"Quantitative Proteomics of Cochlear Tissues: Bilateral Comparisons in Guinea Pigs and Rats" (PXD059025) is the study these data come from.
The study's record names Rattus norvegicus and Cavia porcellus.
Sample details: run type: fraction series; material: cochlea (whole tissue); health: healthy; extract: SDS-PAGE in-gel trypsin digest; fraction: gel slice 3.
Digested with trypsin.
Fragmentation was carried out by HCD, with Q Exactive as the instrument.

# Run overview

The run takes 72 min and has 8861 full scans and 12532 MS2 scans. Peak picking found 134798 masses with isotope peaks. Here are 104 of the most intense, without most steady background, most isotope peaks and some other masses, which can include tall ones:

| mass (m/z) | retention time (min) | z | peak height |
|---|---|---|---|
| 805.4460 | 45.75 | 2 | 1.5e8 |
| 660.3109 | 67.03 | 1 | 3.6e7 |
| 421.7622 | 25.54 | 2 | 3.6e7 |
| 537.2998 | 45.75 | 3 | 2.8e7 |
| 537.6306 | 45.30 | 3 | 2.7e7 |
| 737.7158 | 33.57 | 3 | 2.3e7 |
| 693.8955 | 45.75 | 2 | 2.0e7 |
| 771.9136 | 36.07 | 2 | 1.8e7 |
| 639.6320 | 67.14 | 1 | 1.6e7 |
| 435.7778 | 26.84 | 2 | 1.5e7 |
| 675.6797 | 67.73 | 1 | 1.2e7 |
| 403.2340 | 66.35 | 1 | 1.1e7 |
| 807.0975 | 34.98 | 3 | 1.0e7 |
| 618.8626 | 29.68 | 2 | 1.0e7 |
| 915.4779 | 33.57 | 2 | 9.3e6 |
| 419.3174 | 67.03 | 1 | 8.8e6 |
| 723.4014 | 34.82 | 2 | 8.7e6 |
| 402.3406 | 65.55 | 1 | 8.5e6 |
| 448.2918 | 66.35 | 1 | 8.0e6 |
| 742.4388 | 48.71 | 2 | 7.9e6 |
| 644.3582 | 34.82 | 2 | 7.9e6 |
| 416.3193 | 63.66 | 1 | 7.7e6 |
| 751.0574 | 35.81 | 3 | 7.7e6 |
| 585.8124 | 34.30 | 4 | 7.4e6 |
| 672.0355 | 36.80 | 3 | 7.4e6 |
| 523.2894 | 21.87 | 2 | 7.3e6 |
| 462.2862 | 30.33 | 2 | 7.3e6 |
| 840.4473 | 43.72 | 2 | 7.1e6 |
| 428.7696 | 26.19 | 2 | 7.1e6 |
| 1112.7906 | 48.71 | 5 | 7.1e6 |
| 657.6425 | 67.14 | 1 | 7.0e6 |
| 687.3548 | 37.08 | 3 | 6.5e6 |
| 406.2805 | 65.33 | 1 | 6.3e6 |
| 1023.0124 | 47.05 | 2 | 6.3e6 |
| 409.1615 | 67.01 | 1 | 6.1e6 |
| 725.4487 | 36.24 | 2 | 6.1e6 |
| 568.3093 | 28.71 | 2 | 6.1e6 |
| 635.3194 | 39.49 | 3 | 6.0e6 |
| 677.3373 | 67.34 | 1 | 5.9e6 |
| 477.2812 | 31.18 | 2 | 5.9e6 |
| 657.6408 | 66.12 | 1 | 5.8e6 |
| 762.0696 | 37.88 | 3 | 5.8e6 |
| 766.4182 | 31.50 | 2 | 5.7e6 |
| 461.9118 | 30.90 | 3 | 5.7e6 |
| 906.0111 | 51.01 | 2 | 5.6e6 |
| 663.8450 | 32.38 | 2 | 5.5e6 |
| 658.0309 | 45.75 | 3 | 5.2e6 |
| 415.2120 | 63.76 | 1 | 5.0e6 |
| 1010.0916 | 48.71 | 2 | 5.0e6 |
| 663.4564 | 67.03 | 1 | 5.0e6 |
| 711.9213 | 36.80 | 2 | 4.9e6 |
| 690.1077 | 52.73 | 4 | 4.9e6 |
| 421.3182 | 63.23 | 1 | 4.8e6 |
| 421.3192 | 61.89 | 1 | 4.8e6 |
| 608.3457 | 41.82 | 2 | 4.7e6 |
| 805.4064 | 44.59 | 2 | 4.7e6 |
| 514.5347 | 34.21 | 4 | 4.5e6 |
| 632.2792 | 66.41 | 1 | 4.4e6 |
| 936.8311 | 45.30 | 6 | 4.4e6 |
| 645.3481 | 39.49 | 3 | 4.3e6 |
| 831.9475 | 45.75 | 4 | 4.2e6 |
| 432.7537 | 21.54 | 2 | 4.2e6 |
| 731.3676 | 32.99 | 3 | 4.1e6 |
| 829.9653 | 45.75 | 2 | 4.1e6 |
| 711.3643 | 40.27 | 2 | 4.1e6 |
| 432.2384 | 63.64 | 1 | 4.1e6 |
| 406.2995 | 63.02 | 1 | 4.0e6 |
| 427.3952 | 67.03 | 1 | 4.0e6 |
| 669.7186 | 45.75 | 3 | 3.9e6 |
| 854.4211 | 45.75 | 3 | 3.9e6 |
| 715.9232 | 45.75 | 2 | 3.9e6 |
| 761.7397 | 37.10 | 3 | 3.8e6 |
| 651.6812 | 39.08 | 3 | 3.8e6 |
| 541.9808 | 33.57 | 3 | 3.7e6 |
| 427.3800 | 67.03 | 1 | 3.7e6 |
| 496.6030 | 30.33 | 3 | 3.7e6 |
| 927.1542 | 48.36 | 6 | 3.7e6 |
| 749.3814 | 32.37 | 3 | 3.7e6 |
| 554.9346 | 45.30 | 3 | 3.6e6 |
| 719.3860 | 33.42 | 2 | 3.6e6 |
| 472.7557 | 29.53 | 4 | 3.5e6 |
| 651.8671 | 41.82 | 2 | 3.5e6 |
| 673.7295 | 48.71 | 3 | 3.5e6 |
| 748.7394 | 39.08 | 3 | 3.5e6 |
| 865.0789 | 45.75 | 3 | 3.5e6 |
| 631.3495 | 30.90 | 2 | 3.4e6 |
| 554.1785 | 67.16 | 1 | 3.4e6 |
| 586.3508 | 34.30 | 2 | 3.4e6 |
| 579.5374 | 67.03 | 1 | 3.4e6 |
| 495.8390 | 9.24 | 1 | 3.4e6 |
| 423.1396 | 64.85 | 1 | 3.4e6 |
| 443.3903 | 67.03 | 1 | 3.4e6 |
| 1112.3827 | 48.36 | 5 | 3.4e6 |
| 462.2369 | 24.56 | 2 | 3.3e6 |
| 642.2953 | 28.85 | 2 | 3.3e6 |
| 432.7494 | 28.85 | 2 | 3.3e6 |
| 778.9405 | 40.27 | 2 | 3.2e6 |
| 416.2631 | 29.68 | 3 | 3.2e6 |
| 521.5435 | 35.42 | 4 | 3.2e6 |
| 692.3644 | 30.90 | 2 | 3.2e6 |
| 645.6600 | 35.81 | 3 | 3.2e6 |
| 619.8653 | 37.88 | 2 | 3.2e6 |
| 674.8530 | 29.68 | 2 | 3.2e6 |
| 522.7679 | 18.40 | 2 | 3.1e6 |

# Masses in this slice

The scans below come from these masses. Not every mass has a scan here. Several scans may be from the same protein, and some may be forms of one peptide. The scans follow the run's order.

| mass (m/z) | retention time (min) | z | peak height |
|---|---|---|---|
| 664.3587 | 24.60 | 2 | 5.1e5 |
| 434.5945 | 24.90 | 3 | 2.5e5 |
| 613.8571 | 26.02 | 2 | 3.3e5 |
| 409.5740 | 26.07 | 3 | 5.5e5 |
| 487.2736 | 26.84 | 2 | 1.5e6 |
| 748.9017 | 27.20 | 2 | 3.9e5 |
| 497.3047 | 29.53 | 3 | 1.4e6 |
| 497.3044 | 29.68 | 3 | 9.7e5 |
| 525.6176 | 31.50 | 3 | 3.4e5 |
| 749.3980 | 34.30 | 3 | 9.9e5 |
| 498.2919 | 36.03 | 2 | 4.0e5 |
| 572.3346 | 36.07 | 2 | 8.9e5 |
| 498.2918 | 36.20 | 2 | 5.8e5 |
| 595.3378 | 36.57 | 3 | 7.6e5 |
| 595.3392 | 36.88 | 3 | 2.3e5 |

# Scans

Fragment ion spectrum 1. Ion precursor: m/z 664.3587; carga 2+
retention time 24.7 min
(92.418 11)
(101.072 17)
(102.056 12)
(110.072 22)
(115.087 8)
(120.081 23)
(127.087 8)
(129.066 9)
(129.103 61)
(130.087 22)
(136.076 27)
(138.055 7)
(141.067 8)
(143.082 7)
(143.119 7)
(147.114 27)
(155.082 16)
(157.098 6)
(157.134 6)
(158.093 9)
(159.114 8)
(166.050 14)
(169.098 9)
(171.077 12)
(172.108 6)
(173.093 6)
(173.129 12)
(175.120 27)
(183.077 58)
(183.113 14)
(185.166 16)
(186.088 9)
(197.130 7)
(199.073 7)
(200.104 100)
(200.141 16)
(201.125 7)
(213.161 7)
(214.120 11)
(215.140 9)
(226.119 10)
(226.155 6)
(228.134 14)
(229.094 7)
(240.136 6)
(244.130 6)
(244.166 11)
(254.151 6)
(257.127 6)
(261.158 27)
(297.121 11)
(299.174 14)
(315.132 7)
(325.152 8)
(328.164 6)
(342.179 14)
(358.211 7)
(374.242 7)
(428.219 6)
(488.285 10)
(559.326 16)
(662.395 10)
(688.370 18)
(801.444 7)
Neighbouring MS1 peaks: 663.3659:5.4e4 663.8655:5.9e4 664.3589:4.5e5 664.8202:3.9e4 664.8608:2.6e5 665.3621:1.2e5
Ranking: {"AQVNNLEANINK": "near certain"}
Peak labels: 147.114: y1 +K, 261.158: y2 +N, 374.242: y3 +I, 488.285: y4 +N, 559.326: y5 +A, 688.370: y6 +E, 801.444: y7 +L, 200.104: b2 +AQ, 299.174: b3 +V, 129.103: y1-H2O, 130.087: y1-NH3, 244.130: y2-NH3, 183.077: b2-NH3, 172.108: a2, 297.121: int. EAN-H2O, 315.132: int. EAN, 328.164: int. VNN, 342.179: int. QVN, 428.219: int. NLEA, 101.072: immonium Q, 102.056: immonium E

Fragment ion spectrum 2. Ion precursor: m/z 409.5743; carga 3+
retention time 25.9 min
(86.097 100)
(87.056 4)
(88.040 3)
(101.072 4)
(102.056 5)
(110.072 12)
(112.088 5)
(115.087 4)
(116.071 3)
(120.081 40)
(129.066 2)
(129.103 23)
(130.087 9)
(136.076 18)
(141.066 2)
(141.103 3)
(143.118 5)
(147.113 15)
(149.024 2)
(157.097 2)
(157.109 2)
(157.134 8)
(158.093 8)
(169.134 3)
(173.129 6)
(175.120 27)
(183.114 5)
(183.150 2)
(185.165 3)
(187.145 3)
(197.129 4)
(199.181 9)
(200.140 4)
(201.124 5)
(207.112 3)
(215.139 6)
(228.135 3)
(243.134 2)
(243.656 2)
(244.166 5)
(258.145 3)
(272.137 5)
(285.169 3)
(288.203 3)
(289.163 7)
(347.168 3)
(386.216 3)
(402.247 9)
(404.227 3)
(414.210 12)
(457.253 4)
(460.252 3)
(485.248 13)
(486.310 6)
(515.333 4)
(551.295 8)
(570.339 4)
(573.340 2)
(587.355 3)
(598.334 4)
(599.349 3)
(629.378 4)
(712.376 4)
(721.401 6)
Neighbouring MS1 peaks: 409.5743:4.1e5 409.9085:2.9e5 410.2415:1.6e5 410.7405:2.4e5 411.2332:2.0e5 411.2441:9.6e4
Ranking: {"RQEALNLINR": "near certain"}
Peak labels: 175.120: y1 +R, 289.163: y2 +N, 402.247: y3 +I, 515.333: y4 +L, 629.378: y5 +N, 285.169: b2 +RQ, 414.210: b3 +E, 485.248: b4 +A, 598.334: b5 +L, 712.376: b6 +N, 157.109: y1-H2O, 158.093: y1-NH3, 272.137: y2-NH3, 404.227: b7-H2O(2+), 386.216: a3, 457.253: a4, 570.339: a5, 200.140: int. LN-CO, 228.135: int. LN, 86.097: immonium L/I, 87.056: immonium N, 101.072: immonium Q, 102.056: immonium E, 112.088: immonium R-NH3

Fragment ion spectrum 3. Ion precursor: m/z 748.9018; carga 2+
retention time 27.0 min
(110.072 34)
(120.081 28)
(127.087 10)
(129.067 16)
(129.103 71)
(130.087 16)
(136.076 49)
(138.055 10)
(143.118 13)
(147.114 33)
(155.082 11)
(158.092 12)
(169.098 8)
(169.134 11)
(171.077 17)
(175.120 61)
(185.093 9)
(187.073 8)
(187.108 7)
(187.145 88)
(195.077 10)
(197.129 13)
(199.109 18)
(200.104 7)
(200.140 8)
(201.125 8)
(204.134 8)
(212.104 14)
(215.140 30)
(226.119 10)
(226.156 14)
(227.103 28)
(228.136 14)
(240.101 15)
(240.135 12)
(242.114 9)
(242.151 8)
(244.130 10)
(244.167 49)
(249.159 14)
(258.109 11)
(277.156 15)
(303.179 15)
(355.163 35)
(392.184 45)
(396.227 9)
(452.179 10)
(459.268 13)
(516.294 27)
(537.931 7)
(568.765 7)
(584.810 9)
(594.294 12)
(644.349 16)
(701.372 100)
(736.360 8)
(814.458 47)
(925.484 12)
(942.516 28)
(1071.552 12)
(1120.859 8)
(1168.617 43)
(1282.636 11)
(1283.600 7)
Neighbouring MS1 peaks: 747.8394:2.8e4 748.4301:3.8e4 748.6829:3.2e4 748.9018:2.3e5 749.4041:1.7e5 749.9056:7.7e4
Ranking: {"TLNPEQLGQGGVQR": "near certain"}
Peak labels: 175.120: y1 +R, 303.179: y2 +Q, 459.268: y4 +GV, 516.294: y5 +G, 644.349: y6 +Q, 701.372: y7 +G, 814.458: y8 +L, 942.516: y9 +Q, 1071.552: y10 +E, 1168.617: y11 +P, 584.810: y11(2+), 215.140: b2 +TL, 158.092: y1-NH3, 925.484: y9-NH3, 197.129: b2-H2O, 187.145: a2, 199.109: int. PE-CO, 200.140: int. LN-CO, 212.104: int. NP, 227.103: int. PE, 228.136: int. LN, 240.101: int. EQ-H2O, 242.151: int. QL, 258.109: int. EQ, 355.163: int. PEQ

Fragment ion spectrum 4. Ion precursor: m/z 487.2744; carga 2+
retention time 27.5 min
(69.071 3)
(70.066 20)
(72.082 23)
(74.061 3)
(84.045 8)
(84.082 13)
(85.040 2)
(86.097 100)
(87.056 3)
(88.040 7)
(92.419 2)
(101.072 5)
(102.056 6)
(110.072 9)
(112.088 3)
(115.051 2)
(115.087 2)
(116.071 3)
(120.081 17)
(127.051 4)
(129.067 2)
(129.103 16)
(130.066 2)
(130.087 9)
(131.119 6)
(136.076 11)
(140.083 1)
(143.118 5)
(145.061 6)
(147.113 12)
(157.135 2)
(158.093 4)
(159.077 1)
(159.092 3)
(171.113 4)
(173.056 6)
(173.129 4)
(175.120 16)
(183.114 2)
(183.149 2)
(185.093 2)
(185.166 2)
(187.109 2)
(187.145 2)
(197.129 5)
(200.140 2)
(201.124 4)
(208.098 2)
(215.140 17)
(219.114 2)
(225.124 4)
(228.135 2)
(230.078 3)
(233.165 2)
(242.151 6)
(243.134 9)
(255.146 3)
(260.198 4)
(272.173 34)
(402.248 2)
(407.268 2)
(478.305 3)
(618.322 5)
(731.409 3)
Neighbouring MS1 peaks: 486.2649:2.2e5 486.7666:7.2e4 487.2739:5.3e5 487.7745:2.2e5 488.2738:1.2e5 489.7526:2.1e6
Ranking: unknown

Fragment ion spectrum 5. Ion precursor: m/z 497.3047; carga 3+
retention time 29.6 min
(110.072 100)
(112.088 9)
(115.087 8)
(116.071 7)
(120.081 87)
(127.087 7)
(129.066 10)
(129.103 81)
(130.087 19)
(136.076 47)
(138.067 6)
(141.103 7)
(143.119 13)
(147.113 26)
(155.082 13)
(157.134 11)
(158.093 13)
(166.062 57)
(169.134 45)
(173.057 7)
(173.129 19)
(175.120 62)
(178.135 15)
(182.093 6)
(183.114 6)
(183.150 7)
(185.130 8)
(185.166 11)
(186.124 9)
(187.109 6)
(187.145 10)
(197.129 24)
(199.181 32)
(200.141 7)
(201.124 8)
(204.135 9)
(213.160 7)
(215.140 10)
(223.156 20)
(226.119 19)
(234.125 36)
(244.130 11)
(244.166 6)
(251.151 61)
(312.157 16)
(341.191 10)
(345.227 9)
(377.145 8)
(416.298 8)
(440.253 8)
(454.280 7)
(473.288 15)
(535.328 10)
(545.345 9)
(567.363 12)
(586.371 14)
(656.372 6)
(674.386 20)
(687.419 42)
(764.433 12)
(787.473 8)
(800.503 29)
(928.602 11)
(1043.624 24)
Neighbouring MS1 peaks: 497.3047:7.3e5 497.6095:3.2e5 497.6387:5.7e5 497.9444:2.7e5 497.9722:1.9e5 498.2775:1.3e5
Ranking: {"IHPVDKLTIQGLR": "near certain"}
Peak labels: 175.120: y1 +R, 345.227: y3 +GL, 473.288: y4 +Q, 586.371: y5 +I, 687.419: y6 +T, 800.503: y7 +L, 928.602: y8 +K, 1043.624: y9 +D, 251.151: b2 +IH, 158.093: y1-NH3, 223.156: a2, 312.157: int. PVD, 440.253: int. PVDK, 110.072: immonium H, 112.088: immonium R-NH3

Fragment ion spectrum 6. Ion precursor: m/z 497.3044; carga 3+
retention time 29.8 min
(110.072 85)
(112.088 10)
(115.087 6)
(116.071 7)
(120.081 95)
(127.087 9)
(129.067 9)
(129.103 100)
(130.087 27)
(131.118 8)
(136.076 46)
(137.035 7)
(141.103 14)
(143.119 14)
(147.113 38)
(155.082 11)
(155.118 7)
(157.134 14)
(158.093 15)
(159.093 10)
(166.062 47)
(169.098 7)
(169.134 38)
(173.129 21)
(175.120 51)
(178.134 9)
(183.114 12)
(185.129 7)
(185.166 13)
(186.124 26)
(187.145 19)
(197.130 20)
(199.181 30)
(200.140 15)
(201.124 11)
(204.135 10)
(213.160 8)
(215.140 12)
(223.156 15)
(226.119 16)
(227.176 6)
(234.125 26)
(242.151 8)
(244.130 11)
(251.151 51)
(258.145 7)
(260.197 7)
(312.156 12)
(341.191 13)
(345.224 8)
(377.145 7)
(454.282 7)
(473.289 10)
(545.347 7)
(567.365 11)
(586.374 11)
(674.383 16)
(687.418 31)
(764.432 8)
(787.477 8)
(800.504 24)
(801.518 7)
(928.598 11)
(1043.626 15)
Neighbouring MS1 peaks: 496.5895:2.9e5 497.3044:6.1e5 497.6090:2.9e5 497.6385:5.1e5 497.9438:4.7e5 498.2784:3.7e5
The same precursor as scan 5 and at about the same time. Shared peaks include that scan's y1, y3, y4, y5, y6, y7, y8 and y9.
Ranking: {"IHPVDKLTIQGLR": "near certain"}
Peak labels: 175.120: y1 +R, 345.224: y3 +GL, 473.289: y4 +Q, 586.374: y5 +I, 687.418: y6 +T, 800.504: y7 +L, 928.598: y8 +K, 1043.626: y9 +D, 251.151: b2 +IH, 158.093: y1-NH3, 223.156: a2, 312.156: int. PVD, 110.072: immonium H, 112.088: immonium R-NH3

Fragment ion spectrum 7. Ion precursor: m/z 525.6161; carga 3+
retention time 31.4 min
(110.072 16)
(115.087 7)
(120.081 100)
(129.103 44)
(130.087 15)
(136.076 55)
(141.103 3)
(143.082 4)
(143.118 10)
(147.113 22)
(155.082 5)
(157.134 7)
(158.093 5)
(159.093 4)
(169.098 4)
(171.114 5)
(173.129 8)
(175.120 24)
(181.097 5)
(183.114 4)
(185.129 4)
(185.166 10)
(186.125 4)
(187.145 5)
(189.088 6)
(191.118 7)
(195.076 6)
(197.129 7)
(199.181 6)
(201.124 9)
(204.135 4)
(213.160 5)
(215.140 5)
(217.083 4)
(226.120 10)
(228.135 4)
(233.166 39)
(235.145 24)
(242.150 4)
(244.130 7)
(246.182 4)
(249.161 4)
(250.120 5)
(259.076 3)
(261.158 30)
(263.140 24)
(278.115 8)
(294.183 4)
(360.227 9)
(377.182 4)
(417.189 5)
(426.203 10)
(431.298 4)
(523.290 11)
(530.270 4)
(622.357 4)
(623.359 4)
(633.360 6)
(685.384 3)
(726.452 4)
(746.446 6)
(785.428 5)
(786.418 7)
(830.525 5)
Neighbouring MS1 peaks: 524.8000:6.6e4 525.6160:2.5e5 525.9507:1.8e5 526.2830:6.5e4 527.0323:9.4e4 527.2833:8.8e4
Ranking: {"AAVYNYFISDGVKK": "very likely"}
Peak labels: 147.113: y1 +K, 431.298: y4 +GVK, 633.360: y6 +SD, 746.446: y7 +I, 143.082: b2 +AA, 242.150: b3 +V, 129.103: y1-H2O, 130.087: y1-NH3, 115.087: a2, 377.182: int. VYN, 120.081: immonium F, 136.076: immonium Y

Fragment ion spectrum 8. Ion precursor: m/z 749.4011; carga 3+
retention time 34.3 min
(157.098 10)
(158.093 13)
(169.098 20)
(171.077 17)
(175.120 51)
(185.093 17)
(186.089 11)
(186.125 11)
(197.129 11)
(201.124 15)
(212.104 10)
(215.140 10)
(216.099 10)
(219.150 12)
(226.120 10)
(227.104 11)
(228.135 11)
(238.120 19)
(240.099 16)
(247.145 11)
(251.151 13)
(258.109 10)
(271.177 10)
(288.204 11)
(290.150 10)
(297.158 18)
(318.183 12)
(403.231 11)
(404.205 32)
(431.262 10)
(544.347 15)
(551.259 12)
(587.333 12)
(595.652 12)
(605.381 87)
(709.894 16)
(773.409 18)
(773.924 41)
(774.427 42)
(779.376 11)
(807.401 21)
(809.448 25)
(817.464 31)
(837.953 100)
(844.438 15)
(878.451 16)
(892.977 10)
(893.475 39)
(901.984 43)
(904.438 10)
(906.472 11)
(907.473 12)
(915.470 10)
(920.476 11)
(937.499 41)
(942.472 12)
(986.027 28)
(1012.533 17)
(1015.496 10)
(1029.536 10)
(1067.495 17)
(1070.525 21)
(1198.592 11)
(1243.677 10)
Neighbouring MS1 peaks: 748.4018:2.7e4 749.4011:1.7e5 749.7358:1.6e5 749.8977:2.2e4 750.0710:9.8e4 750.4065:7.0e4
Ranking: {"TSSPAQGAGASASSLRPDLGFLR": "near certain"}
Peak labels: 175.120: y1 +R, 288.204: y2 +L, 605.381: y5 +LGF, 817.464: y7 +PD, 709.894: y13(2+), 773.924: y15(2+) +GA, 809.448: y16(2+) +A, 837.953: y17(2+) +G, 901.984: y18(2+) +Q, 937.499: y19(2+) +A, 986.027: y20(2+) +P, 1029.536: y21(2+) +S, 158.093: y1-NH3, 271.177: y2-NH3, 1243.677: y11-NH3, 892.977: y18-H2O(2+), 893.475: y18-NH3(2+), 171.077: b2-H2O, 258.109: b3-H2O, 157.098: int. SP-CO, 169.098: int. PA, 185.093: int. SP, 186.089: int. QG, 201.124: int. SL, 216.099: int. GAS, 297.158: int. PAQ, 318.183: int. LGF, 774.427: y15(2+) isotope

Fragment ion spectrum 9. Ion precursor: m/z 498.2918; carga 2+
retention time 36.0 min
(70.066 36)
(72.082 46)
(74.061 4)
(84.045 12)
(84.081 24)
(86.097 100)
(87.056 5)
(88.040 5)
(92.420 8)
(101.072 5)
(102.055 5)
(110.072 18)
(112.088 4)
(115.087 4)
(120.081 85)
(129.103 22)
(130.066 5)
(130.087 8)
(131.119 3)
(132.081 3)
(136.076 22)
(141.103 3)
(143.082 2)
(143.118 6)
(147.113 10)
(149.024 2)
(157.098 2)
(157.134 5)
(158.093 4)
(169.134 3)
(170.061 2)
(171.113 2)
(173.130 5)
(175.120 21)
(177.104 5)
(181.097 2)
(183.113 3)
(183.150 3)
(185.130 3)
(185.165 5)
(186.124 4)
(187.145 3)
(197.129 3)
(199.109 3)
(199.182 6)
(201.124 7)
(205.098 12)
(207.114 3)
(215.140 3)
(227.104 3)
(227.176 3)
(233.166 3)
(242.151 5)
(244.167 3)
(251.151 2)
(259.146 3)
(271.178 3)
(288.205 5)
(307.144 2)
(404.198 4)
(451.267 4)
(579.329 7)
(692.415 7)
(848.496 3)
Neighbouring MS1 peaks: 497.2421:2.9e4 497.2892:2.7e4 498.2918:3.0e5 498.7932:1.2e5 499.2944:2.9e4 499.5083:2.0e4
Ranking: {"FGVLQYLR": "near certain"}
Peak labels: 175.120: y1 +R, 288.205: y2 +L, 451.267: y3 +Y, 579.329: y4 +Q, 692.415: y5 +L, 848.496: y7 +GV, 205.098: b2 +FG, 158.093: y1-NH3, 271.178: y2-NH3, 177.104: a2, 129.103: int. GV-CO, 157.098: int. GV, 242.151: int. LQ, 72.082: immonium V, 84.045: immonium Q-NH3, 86.097: immonium L/I, 101.072: immonium Q, 112.088: immonium R-NH3, 120.081: immonium F, 136.076: immonium Y

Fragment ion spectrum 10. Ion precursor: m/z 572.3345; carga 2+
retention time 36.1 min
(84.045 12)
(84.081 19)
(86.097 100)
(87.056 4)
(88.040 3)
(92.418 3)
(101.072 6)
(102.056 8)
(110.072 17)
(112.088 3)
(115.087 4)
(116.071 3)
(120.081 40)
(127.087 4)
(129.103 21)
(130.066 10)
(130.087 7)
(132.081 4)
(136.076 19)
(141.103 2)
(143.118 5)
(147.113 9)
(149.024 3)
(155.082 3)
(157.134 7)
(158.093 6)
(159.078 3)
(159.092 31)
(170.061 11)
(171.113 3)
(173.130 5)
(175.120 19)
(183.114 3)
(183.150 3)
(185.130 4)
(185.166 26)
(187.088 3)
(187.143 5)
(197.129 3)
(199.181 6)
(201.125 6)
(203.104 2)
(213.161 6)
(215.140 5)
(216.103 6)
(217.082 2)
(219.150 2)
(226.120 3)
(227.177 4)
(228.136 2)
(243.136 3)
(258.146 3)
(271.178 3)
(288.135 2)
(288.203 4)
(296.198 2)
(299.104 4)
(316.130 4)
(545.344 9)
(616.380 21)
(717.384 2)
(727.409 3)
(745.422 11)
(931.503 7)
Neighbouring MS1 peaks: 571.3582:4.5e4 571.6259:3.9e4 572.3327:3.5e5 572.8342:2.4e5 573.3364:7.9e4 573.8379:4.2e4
Ranking: {"LVWEAGSLLR": "near certain"}
Peak labels: 175.120: y1 +R, 288.203: y2 +L, 545.344: y5 +GSL, 616.380: y6 +A, 745.422: y7 +E, 931.503: y8 +W, 213.161: b2 +LV, 158.093: y1-NH3, 271.178: y2-NH3, 727.409: y7-H2O, 185.166: a2, 173.130: int. SL-CO, 183.114: int. SL-H2O, 199.181: int. LL-CO, 201.125: int. SL, 227.177: int. LL, 258.146: int. GSL, 288.135: int. WE-CO, 316.130: int. WE, 84.045: immonium E-H2O, 86.097: immonium L/I, 102.056: immonium E, 112.088: immonium R-NH3, 159.092: immonium W

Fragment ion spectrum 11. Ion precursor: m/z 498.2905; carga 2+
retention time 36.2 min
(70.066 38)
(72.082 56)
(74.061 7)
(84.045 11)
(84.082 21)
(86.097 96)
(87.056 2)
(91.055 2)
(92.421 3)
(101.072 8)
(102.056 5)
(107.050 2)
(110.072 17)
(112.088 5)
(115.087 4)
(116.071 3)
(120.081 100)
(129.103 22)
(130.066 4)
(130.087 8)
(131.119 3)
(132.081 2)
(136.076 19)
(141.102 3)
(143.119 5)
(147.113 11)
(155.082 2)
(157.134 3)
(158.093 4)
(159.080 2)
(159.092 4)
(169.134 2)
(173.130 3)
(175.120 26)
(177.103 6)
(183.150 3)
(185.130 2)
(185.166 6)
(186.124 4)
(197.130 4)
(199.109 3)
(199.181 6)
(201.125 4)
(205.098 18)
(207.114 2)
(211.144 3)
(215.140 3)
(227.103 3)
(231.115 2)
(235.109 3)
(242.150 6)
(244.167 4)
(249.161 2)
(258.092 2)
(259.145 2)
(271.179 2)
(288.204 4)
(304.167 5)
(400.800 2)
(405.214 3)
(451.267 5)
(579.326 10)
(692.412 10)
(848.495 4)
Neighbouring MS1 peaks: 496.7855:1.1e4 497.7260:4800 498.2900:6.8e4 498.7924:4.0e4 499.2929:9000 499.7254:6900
Same precursor as scan 9 and at about the same time. The peaks in common include that scan's b2, y1, y2, y3, y4, y5 and y7.
Ranking: {"FGVLQYLR": "near certain"}
Peak labels: 175.120: y1 +R, 288.204: y2 +L, 451.267: y3 +Y, 579.326: y4 +Q, 692.412: y5 +L, 848.495: y7 +GV, 205.098: b2 +FG, 304.167: b3 +V, 158.093: y1-NH3, 271.179: y2-NH3, 177.103: a2, 242.150: int. LQ, 405.214: int. LQY, 72.082: immonium V, 84.045: immonium Q-NH3, 86.097: immonium L/I, 101.072: immonium Q, 112.088: immonium R-NH3, 120.081: immonium F, 136.076: immonium Y

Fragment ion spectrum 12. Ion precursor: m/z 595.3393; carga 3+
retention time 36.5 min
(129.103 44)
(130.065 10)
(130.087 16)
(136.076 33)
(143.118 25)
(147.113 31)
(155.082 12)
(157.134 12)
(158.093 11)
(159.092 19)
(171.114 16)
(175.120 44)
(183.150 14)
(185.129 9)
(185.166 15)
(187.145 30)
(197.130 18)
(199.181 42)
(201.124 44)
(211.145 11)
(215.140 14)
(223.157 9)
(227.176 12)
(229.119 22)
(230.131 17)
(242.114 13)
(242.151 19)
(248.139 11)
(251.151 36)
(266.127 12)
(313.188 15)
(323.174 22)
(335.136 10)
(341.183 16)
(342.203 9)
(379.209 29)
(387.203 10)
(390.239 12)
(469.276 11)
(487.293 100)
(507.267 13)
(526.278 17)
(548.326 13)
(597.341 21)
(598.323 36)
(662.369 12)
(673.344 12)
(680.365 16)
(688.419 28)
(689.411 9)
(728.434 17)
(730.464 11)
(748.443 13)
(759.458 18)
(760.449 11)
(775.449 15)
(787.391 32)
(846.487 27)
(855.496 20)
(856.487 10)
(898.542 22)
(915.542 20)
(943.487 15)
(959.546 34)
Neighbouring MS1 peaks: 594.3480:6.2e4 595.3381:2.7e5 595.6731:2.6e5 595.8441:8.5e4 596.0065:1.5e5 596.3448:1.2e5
Ranking: {"IHQFFNVGLIQPGSVK": "near certain"}
Peak labels: 147.113: y1 +K, 390.239: y4 +GSV, 487.293: y5 +P, 728.434: y7 +IQ, 898.542: y9 +GL, 251.151: b2 +IH, 379.209: b3 +Q, 526.278: b4 +F, 673.344: b5 +F, 787.391: b6 +N, 943.487: b8 +VG, 129.103: y1-H2O, 130.087: y1-NH3, 469.276: y5-H2O, 597.341: y6-H2O, 598.323: y6-NH3, 223.157: a2, 242.114: int. PGS, 341.183: int. PGSV

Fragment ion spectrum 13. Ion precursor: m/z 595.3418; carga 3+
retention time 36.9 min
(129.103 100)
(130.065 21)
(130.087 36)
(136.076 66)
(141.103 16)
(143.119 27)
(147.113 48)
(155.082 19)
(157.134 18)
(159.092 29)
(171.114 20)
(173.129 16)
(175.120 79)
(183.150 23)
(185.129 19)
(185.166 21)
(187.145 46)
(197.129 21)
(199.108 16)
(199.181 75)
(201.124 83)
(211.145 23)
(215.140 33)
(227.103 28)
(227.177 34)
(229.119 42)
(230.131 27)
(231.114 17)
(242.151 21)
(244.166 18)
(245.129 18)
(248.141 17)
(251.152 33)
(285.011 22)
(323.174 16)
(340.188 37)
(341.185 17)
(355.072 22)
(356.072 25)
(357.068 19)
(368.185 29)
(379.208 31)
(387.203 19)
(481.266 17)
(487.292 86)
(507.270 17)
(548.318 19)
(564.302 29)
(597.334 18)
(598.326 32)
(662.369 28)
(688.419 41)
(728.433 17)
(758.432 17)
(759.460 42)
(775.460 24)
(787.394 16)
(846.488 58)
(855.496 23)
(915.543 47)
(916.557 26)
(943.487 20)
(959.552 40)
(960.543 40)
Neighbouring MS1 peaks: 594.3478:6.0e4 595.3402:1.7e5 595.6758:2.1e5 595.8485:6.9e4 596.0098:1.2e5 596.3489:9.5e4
The same precursor as scan 12 and at about the same time. The peaks in common include that scan's b2, b3, b6, b8, y1, y5 and y7.
Ranking: {"IHQFFNVGLIQPGSVK": "very likely"}
Peak labels: 147.113: y1 +K, 487.292: y5, 728.433: y7 +IQ, 251.152: b2 +IH, 379.208: b3 +Q, 787.394: b6 +FFN, 943.487: b8 +VG, 129.103: y1-H2O, 130.087: y1-NH3, 597.334: y6-H2O, 598.326: y6-NH3, 758.432: y14-H2O(2+)

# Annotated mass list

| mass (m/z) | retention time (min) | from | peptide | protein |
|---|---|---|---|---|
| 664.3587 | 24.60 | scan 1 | AQVNNLEANINK | C3 |
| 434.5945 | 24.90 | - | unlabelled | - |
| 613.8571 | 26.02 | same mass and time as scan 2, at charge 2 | RQEALNLINR | C3 |
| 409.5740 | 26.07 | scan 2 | RQEALNLINR | C3 |
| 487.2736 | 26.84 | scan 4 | unlabelled | - |
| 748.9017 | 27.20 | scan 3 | TLNPEQLGQGGVQR | C3 |
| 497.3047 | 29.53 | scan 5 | IHPVDKLTIQGLR | ACO2 |
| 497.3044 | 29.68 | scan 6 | IHPVDKLTIQGLR | ACO2 |
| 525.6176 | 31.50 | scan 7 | AAVYNYFISDGVKK | C3 |
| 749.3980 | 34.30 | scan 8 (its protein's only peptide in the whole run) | TSSPAQGAGASASSLRPDLGFLR | PLLP (rests on one peptide) |
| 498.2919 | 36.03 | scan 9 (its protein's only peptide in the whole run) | FGVLQYLR | LUM (rests on one peptide) |
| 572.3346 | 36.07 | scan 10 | LVWEAGSLLR | C3 |
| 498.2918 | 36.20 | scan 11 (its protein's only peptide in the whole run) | FGVLQYLR | LUM (rests on one peptide) |
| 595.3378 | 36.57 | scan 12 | IHQFFNVGLIQPGSVK | C3 |
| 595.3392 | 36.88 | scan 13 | IHQFFNVGLIQPGSVK | C3 |

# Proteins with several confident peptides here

- Scans 1, 2, 3, 7, 10, 12 and 13: 6 peptides of Complement C3 (C3, P12387). These scans cover residues 919-932, 951-964, 1047-1056, 1165-1176, 1316-1325 and 1467-1482 of its 1666 residues.